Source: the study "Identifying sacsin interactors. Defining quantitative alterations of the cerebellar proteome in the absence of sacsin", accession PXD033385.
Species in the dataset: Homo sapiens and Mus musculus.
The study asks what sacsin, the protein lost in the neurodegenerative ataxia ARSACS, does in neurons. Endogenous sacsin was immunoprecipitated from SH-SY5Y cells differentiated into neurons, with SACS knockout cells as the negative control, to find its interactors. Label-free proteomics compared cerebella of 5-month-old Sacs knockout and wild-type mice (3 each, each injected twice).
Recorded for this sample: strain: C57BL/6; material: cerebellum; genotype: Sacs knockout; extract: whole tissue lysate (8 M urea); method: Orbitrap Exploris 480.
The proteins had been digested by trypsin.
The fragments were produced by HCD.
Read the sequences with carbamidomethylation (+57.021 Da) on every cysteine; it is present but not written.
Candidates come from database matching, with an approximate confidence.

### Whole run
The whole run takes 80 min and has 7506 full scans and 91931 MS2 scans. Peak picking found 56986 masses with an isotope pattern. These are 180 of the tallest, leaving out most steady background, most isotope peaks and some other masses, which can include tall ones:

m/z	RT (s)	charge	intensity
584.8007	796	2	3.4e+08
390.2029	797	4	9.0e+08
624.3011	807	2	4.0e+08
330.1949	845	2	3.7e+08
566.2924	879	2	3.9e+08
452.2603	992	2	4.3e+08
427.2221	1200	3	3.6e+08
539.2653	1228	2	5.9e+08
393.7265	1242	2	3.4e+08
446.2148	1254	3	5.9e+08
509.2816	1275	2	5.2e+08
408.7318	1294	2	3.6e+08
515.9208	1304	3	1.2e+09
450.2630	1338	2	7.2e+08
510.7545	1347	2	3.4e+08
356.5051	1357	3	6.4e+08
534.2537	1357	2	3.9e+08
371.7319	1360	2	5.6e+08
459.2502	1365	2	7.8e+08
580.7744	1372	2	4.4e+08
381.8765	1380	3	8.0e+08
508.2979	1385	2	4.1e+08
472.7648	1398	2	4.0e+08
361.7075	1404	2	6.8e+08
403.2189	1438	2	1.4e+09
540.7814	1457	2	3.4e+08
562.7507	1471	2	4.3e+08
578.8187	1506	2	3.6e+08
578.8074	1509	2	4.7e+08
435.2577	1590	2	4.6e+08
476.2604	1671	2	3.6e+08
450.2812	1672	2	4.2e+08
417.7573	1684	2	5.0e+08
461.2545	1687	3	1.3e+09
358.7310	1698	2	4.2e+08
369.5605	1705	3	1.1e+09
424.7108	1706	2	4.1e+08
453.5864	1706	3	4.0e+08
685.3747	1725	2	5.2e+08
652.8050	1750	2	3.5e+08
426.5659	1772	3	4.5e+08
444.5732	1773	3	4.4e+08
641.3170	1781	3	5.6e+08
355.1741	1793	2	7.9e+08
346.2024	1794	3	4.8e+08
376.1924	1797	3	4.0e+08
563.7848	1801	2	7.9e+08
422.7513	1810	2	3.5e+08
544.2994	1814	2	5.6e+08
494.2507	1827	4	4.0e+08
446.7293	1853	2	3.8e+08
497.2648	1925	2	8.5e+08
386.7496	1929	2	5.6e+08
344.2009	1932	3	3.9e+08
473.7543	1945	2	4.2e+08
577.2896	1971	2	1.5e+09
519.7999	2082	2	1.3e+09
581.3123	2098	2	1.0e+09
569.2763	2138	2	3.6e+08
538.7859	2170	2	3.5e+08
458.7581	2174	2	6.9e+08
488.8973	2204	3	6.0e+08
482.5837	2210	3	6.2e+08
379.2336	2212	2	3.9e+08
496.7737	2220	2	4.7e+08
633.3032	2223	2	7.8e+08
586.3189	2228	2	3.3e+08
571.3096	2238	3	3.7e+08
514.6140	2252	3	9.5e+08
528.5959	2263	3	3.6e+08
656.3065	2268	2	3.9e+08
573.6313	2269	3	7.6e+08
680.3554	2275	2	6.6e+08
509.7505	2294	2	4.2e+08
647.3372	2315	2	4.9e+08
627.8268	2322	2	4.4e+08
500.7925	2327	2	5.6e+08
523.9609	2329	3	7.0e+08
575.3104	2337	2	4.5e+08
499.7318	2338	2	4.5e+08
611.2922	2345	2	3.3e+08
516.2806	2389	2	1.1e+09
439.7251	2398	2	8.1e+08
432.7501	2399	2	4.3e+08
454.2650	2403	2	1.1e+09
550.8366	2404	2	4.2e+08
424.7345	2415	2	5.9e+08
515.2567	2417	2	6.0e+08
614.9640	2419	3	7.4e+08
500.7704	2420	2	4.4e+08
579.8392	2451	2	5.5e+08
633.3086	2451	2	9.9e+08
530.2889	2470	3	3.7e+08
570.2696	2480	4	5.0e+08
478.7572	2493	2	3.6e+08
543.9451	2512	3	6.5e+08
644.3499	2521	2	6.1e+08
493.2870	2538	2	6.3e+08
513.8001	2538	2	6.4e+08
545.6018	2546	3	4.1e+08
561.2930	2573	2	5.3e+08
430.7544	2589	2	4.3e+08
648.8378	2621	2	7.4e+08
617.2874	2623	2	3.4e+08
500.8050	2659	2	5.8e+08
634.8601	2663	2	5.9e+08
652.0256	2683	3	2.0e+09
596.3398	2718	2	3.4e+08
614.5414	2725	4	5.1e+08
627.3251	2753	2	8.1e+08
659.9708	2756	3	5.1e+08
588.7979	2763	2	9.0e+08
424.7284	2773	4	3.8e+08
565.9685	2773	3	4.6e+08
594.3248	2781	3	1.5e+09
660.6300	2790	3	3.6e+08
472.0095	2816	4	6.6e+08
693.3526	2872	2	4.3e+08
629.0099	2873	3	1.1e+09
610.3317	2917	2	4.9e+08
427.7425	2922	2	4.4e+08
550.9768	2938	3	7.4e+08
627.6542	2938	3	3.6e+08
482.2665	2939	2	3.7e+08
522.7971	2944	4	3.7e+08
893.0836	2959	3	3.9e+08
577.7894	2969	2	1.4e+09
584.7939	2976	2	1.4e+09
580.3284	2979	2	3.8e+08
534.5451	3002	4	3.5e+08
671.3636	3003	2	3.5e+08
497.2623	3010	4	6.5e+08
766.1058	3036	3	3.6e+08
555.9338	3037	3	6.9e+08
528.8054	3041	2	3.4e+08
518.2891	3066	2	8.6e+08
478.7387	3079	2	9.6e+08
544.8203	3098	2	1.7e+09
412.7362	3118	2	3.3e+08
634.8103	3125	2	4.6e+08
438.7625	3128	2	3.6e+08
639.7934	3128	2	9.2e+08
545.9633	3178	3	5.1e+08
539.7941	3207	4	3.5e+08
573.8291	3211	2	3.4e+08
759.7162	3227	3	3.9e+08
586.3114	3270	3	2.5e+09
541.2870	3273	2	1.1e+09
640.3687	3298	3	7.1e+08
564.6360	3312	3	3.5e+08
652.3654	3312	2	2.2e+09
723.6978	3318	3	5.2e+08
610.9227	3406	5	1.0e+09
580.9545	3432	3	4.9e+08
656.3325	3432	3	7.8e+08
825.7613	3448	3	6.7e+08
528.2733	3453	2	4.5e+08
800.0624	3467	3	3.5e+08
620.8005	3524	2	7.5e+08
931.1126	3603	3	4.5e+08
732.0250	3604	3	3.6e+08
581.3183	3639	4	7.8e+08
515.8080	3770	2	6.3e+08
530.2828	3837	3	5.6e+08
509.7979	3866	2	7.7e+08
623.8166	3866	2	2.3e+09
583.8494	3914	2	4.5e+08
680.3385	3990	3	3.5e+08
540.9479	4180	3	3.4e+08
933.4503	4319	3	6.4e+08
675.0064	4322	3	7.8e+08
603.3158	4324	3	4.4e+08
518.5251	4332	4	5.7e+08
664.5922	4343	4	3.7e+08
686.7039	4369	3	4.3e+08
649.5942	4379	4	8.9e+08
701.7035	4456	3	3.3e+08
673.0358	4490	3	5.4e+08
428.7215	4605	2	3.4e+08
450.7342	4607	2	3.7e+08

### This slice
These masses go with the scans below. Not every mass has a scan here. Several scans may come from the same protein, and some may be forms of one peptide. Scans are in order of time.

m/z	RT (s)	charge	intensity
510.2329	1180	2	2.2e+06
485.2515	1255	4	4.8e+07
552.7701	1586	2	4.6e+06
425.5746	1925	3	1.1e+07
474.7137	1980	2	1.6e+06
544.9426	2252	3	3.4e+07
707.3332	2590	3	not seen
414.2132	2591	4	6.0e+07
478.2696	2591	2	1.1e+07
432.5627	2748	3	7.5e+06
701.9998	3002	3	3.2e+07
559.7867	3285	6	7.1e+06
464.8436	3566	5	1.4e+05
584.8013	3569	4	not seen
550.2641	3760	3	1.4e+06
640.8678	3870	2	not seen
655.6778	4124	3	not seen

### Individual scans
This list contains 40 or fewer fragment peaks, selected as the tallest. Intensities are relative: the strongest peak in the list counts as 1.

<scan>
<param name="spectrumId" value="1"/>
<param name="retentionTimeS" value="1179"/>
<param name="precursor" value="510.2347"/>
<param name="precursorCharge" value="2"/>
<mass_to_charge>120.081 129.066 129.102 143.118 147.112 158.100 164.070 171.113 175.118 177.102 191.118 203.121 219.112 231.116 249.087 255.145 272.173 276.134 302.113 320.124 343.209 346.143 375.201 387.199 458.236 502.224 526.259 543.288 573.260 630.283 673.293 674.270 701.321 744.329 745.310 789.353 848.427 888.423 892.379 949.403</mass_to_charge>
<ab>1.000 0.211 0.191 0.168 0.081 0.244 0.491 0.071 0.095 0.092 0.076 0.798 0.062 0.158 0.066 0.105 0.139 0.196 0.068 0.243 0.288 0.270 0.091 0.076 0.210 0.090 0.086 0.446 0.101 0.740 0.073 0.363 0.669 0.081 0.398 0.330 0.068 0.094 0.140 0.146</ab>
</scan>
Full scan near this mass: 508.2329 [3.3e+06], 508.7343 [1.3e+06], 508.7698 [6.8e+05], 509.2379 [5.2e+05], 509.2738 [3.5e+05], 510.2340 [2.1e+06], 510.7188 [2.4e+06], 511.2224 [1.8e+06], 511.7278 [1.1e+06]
Candidate: MVDMPANNK, 99%
Source protein: Methyltransferase-like 26 (Mettl26, Q9DCS2)
Ion assignments:
* 147.112 = y1
* 375.201 = y3
* 543.288 = y5
* 789.353 = y7
* 888.423 = y8
* 231.116 = b2
* 346.143 = b3
* 129.102 = y1-H2O
* 526.259 = y5-NH3
* 203.121 = a2

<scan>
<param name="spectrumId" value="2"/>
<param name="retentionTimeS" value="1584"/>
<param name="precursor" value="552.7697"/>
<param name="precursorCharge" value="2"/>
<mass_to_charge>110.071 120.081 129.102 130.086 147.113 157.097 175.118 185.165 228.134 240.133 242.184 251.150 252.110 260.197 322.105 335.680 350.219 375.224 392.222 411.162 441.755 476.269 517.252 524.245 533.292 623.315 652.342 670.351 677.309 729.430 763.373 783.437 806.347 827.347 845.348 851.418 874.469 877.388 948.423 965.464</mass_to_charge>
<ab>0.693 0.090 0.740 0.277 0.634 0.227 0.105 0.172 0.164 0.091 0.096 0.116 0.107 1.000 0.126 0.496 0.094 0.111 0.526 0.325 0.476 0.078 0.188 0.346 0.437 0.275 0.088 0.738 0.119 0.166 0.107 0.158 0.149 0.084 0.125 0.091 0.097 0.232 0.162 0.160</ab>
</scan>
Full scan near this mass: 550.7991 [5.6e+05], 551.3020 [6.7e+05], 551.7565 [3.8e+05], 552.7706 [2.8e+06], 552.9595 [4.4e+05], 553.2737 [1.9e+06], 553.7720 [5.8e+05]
Candidate: DVGYHGSEIK, 90%
Source protein: Arylsulfatase J (Arsj, Q8BM89)
Ion assignments:
* 147.113 = y1
* 260.197 = y2
* 476.269 = y4
* 533.292 = y5
* 670.351 = y6
* 335.680 = y6(2+)
* 845.348 = b8
* 129.102 = y1-H2O
* 130.086 = y1-NH3
* 242.184 = y2-H2O
* 652.342 = y6-H2O
* 157.097 = internal VG
* 411.162 = internal HGSE
* 110.071 = Imm-H

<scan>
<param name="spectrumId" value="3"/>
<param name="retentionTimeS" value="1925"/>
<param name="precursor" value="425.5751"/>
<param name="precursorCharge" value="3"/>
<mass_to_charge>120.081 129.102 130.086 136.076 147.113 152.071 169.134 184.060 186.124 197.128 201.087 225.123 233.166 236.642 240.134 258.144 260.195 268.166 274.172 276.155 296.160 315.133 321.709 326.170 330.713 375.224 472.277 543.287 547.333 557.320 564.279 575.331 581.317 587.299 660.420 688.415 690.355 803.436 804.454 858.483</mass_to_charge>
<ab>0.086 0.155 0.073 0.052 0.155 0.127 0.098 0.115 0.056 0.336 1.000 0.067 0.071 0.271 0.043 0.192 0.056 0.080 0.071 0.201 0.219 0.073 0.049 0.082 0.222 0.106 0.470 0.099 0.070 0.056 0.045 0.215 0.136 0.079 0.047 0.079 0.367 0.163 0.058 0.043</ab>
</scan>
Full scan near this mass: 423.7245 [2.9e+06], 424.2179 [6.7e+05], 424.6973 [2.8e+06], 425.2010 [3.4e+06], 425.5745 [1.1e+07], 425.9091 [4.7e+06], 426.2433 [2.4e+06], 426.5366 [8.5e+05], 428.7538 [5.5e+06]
Candidate: LFRGTLDPVEK, 99%
Source protein: Heat shock cognate 71 kDa protein (Hspa8, P63017)
Ion assignments:
* 147.113 = y1
* 276.155 = y2
* 375.224 = y3
* 472.277 = y4
* 236.642 = y4(2+)
* 587.299 = y5
* 581.317 = y10(2+)
* 575.331 = b5
* 688.415 = b6
* 803.436 = b7
* 129.102 = y1-H2O
* 130.086 = y1-NH3
* 258.144 = y2-H2O
* 557.320 = b5-H2O
* 233.166 = a2
* 547.333 = a5
* 660.420 = a6
* 326.170 = internal LDP
* 120.081 = Imm-F

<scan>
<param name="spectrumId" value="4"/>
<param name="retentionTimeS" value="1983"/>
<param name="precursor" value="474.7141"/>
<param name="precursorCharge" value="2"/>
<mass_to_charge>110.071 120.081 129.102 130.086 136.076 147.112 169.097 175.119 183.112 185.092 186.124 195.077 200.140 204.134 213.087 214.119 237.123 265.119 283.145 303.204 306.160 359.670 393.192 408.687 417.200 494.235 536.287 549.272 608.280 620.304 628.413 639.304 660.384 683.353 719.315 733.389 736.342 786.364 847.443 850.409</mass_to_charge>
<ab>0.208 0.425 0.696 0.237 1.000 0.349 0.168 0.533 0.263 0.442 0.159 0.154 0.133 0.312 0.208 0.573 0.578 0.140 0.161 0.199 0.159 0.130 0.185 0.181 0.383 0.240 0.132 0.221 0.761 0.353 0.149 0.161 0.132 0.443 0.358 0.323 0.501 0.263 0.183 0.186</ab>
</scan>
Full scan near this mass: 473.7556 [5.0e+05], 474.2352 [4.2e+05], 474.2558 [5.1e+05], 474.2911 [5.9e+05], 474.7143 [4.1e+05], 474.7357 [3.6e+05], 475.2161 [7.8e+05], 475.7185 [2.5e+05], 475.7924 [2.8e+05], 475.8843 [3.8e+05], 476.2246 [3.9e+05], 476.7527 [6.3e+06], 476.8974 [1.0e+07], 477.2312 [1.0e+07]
Candidate: DPQNTSMR, 99%
Source protein: Rab GDP dissociation inhibitor alpha (Gdi1, P50396)
Ion assignments:
* 175.119 = y1
* 306.160 = y2
* 393.192 = y3
* 494.235 = y4
* 608.280 = y5
* 736.342 = y6
* 417.200 = y7(2+)
* 213.087 = b2
* 719.315 = y6-NH3
* 359.670 = y6-H2O(2+)
* 408.687 = y7-NH3(2+)
* 195.077 = b2-H2O
* 185.092 = a2

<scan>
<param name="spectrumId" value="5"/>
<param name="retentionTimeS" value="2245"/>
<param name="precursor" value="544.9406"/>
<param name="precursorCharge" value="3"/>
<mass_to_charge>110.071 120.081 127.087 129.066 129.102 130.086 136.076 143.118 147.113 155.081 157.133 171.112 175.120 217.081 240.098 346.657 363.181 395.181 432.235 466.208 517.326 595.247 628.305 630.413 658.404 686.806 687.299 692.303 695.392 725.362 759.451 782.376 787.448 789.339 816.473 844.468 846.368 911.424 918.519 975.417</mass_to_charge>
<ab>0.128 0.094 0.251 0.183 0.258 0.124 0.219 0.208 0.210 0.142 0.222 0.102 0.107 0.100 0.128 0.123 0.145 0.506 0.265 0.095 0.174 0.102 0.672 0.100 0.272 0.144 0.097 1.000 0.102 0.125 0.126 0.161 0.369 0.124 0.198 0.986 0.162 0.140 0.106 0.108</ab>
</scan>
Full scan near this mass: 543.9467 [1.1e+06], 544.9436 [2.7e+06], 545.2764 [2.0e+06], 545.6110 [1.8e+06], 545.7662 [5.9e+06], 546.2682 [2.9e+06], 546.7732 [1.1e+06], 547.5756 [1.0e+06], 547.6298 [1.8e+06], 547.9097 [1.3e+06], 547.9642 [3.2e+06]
Candidate: RFQLLEGPPESM[Oxidation]GR, 50%; RFQILEGPPESM[Oxidation]GR, 50%
Source protein: Rab GDP dissociation inhibitor alpha (Gdi1, P50396)
Ion assignments (best match):
* 175.120 = y1
* 466.208 = y4
* 595.247 = y5
* 692.303 = y6
* 346.657 = y6(2+)
* 395.181 = y7(2+)
* 846.368 = y8
* 975.417 = y9
* 432.235 = b3
* 658.404 = b5
* 787.448 = b6
* 844.468 = b7
* 628.305 = y6-CH4SO
* 725.362 = y7-CH4SO
* 363.181 = y7-CH4SO(2+)
* 782.376 = y8-CH4SO
* 911.424 = y9-CH4SO
* 630.413 = a5
* 759.451 = a6
* 816.473 = a7
* 127.087 = internal GP-CO
* 155.081 = internal GP
* 217.081 = internal ES
* 120.081 = Imm-F

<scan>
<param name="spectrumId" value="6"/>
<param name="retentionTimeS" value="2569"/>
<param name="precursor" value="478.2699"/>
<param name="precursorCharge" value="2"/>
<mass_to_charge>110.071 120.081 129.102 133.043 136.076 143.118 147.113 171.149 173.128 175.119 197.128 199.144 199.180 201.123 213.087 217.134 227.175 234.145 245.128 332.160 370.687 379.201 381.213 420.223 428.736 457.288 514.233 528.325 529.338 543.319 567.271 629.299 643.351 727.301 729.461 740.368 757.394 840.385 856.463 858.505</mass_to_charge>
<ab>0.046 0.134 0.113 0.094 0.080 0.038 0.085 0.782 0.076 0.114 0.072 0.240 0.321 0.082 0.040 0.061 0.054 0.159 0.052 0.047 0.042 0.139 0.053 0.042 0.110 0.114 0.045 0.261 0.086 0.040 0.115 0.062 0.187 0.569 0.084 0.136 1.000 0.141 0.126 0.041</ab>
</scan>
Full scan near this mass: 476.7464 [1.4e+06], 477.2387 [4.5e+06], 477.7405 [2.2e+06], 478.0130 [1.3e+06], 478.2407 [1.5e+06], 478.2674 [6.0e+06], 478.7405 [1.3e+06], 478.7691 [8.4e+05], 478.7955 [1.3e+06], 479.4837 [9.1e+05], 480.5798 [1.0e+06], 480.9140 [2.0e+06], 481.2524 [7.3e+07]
Candidate: VVNDAGRPK, 99%
Source protein: Heat shock cognate 71 kDa protein (Hspa8, P63017)
Ion assignments:
* 147.113 = y1
* 457.288 = y4
* 528.325 = y5
* 643.351 = y6
* 757.394 = y7
* 379.201 = y7(2+)
* 856.463 = y8
* 428.736 = y8(2+)
* 199.144 = b2
* 129.102 = y1-H2O
* 740.368 = y7-NH3
* 370.687 = y7-NH3(2+)
* 420.223 = y8-NH3(2+)
* 171.149 = a2

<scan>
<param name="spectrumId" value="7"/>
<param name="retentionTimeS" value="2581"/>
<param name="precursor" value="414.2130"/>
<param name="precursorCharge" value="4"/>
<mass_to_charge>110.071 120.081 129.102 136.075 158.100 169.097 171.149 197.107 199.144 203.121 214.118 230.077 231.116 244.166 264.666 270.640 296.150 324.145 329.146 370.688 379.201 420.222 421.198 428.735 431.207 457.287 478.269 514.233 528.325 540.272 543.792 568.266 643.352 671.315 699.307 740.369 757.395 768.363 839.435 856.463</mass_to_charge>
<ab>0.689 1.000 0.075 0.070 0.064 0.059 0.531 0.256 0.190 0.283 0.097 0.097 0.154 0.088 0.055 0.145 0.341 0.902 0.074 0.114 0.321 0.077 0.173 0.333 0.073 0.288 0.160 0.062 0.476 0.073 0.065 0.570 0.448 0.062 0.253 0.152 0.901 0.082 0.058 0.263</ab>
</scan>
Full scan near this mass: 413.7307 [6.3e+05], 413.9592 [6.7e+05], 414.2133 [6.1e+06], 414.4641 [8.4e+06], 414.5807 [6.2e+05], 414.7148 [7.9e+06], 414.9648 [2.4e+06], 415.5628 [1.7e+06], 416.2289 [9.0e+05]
Relative to scan 6, the neutral mass is about 698.30 Da heavier. The two peak together, so the shorter may have broken off the longer in the ion source. Shared peaks include that scan's y4, y5, y6, y7, y7(2+), y8 and y8(2+).
Candidate: HWPFMVVNDAGRPK, 99%
Source protein: Heat shock cognate 71 kDa protein (Hspa8, P63017)
Ion assignments:
* 244.166 = y2
* 457.287 = y4
* 528.325 = y5
* 264.666 = y5(2+)
* 643.352 = y6
* 757.395 = y7
* 379.201 = y7(2+)
* 856.463 = y8
* 428.735 = y8(2+)
* 478.269 = y9(2+)
* 543.792 = y10(2+)
* 324.145 = b2
* 421.198 = b3
* 568.266 = b4
* 699.307 = b5
* 129.102 = y1-H2O
* 740.369 = y7-NH3
* 370.688 = y7-NH3(2+)
* 839.435 = y8-NH3
* 420.222 = y8-NH3(2+)
* 296.150 = a2
* 540.272 = a4
* 671.315 = a5
* 171.149 = internal VV-CO
* 199.144 = internal VV
* 203.121 = internal MV-CO
* 214.118 = internal VN
* 230.077 = internal ND
* 231.116 = internal MV
* 329.146 = internal VND
* 431.207 = internal WPF
* 110.071 = Imm-H
* 120.081 = Imm-F

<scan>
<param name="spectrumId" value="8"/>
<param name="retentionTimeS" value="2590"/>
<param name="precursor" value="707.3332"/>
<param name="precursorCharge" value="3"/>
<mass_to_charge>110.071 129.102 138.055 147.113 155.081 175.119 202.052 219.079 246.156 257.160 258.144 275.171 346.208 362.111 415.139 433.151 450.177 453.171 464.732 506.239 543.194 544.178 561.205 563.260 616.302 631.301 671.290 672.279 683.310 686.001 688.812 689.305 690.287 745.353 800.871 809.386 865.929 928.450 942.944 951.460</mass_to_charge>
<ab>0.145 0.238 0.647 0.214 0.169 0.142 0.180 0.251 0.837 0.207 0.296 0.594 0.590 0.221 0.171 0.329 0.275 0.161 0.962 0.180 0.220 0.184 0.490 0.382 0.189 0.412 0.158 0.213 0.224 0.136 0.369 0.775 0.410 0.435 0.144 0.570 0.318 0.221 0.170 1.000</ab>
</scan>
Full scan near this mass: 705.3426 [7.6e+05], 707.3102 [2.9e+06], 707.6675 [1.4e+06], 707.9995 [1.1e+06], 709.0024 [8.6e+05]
Candidate: AM[Oxidation]GNLQIDFADPQRADDAR, 99%
Source protein: Guanine nucleotide-binding protein G(i) subunit alpha-2 (Gnai2, P08752)
Ion assignments:
* 175.119 = y1
* 246.156 = y2
* 928.450 = y8
* 464.732 = y8(2+)
* 631.301 = y11(2+)
* 688.812 = y12(2+)
* 745.353 = y13(2+)
* 809.386 = y14(2+)
* 865.929 = y15(2+)
* 951.460 = y17(2+)
* 219.079 = b2
* 800.871 = y14-NH3(2+)
* 942.944 = y17-NH3(2+)
* 155.081 = b2-CH4SO
* 686.001 = precursor-CH4SO(3+)
* 683.310 = internal PQRADD

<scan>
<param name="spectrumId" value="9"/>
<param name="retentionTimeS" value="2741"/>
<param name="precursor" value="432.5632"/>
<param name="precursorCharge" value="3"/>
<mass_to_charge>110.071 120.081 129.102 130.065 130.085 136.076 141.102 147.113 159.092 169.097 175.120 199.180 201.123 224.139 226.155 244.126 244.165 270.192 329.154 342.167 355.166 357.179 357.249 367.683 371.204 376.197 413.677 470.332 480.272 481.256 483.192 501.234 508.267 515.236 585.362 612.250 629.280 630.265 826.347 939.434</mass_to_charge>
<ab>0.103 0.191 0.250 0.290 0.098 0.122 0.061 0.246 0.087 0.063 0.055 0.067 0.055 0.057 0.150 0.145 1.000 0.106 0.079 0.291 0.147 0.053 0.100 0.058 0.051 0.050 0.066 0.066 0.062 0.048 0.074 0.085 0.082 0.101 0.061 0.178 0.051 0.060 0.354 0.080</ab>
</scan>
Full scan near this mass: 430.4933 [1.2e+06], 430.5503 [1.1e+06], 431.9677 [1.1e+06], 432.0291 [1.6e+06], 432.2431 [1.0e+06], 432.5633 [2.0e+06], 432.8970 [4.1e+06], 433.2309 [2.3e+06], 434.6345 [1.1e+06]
Candidate: GRDWN[Ammonia-loss]VDLIPK, 70%
Source protein: Rab GDP dissociation inhibitor alpha (Gdi1, P50396) (or a close relative), if the peptide is right
Ion assignments:
* 147.113 = y1
* 244.165 = y2
* 357.249 = y3
* 470.332 = y4
* 585.362 = y5
* 329.154 = b3
* 515.236 = b4
* 612.250 = b5
* 826.347 = b7
* 413.677 = b7(2+)
* 939.434 = b8
* 129.102 = y1-H2O
* 130.085 = y1-NH3
* 226.155 = y2-H2O
* 159.092 = Imm-W

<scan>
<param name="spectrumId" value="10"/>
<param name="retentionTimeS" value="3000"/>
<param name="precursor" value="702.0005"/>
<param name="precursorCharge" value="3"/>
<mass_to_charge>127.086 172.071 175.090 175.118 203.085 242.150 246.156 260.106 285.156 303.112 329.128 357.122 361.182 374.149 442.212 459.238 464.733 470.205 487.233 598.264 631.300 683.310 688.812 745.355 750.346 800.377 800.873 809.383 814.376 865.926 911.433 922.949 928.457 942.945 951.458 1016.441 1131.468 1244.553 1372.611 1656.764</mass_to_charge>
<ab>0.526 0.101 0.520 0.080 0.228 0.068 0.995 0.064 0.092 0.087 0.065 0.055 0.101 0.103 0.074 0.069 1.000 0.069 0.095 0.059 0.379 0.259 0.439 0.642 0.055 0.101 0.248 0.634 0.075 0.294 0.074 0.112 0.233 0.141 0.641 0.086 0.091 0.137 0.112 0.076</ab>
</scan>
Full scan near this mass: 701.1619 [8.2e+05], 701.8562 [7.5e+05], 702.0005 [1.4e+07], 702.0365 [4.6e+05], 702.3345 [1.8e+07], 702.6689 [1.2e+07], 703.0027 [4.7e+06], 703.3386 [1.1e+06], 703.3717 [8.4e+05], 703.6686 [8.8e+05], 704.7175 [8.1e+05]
Against scan 8, the neutral mass is about 16.00 Da lighter. The peaks in common include scan 8's y8, y8(2+), y11(2+), y12(2+), y13(2+), y14(2+), y15(2+) and y17(2+). Moved by the same mass: scan 8's b2 to 203.085.
Candidate: AMGNLQIDFADPQRADDAR, 99%
Source protein: Guanine nucleotide-binding protein G(i) subunit alpha-2 (Gnai2, P08752)
Ion assignments:
* 175.118 = y1
* 246.156 = y2
* 361.182 = y3
* 928.457 = y8
* 464.733 = y8(2+)
* 631.300 = y11(2+)
* 688.812 = y12(2+)
* 745.355 = y13(2+)
* 809.383 = y14(2+)
* 865.926 = y15(2+)
* 922.949 = y16(2+)
* 951.458 = y17(2+)
* 203.085 = b2
* 260.106 = b3
* 374.149 = b4
* 487.233 = b5
* 814.376 = y7-NH3
* 911.433 = y8-NH3
* 1244.553 = y11-NH3
* 800.377 = y14-H2O(2+)
* 800.873 = y14-NH3(2+)
* 942.945 = y17-NH3(2+)
* 357.122 = b4-NH3
* 470.205 = b5-NH3
* 598.264 = b6-NH3
* 175.090 = a2
* 459.238 = a5
* 172.071 = internal GN
* 242.150 = internal LQ
* 285.156 = internal GNL
* 303.112 = internal MGN
* 683.310 = internal PQRADD

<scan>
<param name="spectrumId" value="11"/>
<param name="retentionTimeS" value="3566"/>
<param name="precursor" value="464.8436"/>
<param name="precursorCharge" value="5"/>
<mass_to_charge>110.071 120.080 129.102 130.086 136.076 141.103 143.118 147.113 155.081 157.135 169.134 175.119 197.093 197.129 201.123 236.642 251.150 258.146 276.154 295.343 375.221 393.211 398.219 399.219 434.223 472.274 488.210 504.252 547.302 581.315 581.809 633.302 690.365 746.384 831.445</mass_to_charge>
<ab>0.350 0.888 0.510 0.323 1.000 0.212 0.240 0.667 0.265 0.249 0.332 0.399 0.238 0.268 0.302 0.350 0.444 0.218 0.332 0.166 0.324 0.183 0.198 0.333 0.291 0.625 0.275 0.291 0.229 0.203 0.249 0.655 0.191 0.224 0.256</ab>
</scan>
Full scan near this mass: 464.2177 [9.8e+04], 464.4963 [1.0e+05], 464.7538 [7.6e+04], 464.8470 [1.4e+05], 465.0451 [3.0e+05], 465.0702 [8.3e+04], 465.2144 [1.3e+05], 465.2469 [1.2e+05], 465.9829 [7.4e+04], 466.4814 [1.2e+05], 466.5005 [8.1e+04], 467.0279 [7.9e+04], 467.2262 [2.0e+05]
Relative to scan 3, this peptide measures about 1045.48 Da heavier. Recurring here: scan 3's y1, y2, y4, y4(2+) and y10(2+).
Candidate: ARFEELNADLFRGTLDPVEK, 90%
Source protein: Heat shock cognate 71 kDa protein (Hspa8, P63017)
Ion assignments:
* 147.113 = y1
* 276.154 = y2
* 472.274 = y4
* 236.642 = y4(2+)
* 581.315 = y10(2+)
* 375.221 = b3
* 504.252 = b4
* 633.302 = b5
* 746.384 = b6
* 129.102 = y1-H2O
* 130.086 = y1-NH3
* 258.146 = y2-H2O
* 169.134 = internal PV-CO
* 197.129 = internal PV
* 120.080 = Imm-F

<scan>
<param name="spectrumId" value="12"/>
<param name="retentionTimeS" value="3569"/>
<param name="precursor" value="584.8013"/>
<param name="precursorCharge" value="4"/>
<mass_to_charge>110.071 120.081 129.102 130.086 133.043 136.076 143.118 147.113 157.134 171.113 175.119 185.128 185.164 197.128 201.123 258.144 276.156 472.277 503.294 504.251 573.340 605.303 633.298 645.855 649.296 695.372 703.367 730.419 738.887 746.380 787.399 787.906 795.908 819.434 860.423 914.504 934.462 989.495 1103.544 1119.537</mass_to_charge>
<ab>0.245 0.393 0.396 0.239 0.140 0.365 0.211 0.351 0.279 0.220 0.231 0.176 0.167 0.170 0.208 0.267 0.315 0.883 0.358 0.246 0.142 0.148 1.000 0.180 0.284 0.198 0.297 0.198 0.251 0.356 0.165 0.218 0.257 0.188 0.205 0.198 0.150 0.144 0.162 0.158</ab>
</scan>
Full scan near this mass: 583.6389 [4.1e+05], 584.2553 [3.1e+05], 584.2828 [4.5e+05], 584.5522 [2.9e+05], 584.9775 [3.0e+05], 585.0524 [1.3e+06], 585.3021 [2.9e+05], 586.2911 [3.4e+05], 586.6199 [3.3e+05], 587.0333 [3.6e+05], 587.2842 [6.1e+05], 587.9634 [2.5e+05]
Candidate: not identified

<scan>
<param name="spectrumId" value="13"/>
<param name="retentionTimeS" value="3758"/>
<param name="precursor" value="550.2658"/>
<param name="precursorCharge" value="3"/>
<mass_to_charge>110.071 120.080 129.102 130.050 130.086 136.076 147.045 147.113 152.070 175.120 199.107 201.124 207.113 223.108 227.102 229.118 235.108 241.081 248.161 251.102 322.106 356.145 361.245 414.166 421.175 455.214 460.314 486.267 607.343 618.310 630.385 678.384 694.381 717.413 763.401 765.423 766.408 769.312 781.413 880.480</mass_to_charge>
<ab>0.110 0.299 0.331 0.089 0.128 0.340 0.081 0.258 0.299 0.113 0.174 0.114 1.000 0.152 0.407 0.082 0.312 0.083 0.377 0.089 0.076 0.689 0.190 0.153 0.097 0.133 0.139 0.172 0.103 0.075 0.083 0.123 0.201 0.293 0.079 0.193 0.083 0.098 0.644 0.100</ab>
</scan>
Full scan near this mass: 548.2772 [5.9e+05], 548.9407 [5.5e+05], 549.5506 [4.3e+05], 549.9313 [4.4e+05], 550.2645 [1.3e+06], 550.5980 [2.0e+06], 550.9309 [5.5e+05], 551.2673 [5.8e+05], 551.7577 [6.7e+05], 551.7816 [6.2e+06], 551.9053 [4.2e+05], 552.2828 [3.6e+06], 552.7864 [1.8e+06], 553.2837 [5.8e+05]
Candidate: not identified

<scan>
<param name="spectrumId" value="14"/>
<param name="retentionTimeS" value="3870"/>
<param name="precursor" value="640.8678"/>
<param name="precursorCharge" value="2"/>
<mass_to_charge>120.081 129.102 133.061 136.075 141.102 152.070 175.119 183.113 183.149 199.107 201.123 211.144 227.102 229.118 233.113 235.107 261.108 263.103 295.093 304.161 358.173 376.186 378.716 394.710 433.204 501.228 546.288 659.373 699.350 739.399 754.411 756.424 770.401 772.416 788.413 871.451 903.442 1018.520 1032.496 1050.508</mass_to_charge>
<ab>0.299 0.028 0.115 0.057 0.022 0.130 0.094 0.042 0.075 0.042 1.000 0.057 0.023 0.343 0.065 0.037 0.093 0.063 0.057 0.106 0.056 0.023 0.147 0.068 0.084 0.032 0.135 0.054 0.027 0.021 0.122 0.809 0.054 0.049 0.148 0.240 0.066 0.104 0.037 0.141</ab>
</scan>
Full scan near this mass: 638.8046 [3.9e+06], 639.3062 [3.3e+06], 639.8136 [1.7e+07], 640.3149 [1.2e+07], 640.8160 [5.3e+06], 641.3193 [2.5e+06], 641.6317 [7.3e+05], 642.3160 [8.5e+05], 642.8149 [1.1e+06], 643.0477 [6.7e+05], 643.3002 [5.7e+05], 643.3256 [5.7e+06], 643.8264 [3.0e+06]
Candidate: no reliable match

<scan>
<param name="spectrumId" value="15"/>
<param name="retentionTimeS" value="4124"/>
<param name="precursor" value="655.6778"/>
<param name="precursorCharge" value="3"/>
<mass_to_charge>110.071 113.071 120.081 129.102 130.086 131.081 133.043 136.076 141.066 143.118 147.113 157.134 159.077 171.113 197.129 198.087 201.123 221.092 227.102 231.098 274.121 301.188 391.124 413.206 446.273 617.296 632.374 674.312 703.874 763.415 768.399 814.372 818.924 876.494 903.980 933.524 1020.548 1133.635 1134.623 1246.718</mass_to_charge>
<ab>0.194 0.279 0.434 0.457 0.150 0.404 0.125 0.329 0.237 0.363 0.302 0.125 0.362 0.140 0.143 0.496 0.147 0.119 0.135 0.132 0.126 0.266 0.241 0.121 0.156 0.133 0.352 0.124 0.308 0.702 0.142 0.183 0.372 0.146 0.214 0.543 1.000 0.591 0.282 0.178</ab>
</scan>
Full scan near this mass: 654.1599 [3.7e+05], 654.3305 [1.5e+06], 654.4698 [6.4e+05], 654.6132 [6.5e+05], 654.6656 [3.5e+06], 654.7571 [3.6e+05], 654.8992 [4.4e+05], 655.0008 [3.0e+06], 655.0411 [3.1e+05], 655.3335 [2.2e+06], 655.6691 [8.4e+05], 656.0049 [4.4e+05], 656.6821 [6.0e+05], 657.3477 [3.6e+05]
Candidate: GTGLTECILSGIMSVNGKK, 99%
Source protein: Rab GDP dissociation inhibitor alpha (Gdi1, P50396) (or a close relative)
Ion assignments:
* 147.113 = y1
* 446.273 = y4
* 632.374 = y6
* 763.415 = y7
* 876.494 = y8
* 933.524 = y9
* 1020.548 = y10
* 1133.635 = y11
* 1246.718 = y12
* 703.874 = y13(2+)
* 768.399 = y14(2+)
* 818.924 = y15(2+)
* 903.980 = y17(2+)
* 159.077 = b2
* 129.102 = y1-H2O
* 130.086 = y1-NH3
* 141.066 = b2-H2O
* 198.087 = b3-H2O
* 814.372 = b8-H2O
* 131.081 = a2
* 143.118 = internal GL-CO
* 171.113 = internal GL
* 201.123 = internal LS
* 231.098 = internal TE
* 274.121 = internal CI
* 133.043 = Imm-C(cam)

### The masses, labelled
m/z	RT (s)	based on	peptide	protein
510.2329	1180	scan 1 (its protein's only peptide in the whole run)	MVDMPANNK	Mettl26 (rests on one peptide)
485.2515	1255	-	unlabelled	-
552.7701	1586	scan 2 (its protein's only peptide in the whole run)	DVGYHGSEIK	Arsj (rests on one peptide)
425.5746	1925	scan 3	LFRGTLDPVEK	Hspa8
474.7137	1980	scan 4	DPQNTSMR	Gdi1
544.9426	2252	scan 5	RFQLLEGPPESM[Oxidation]GR (I or L uncertain)	Gdi1
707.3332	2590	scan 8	AM[Oxidation]GNLQIDFADPQRADDAR	Gnai2
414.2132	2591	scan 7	HWPFMVVNDAGRPK	Hspa8
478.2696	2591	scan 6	VVNDAGRPK	Hspa8
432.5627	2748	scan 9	GRDWN[Ammonia-loss]VDLIPK (uncertain)	Gdi1 (or a close relative), if the peptide is right
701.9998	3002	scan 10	AMGNLQIDFADPQRADDAR	Gnai2
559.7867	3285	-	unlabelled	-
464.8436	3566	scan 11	ARFEELNADLFRGTLDPVEK	Hspa8
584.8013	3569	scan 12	unlabelled	-
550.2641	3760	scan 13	unlabelled	-
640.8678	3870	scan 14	unlabelled	-
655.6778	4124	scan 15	GTGLTECILSGIMSVNGKK	Gdi1 (or a close relative)

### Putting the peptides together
- Scans 3, 6, 7 and 11: 4 peptides of Heat shock cognate 71 kDa protein (Hspa8, P63017). These scans cover residues 89-102 and 300-319 of its 646 residues.
- Scans 4, 5 and 15: 3 peptides of Rab GDP dissociation inhibitor alpha (Gdi1, P50396). These scans cover residues 11-29, 55-68 and 162-169 of its 447 residues. 1 of the peptides could also come from a close relative. Scan 9 may belong here too.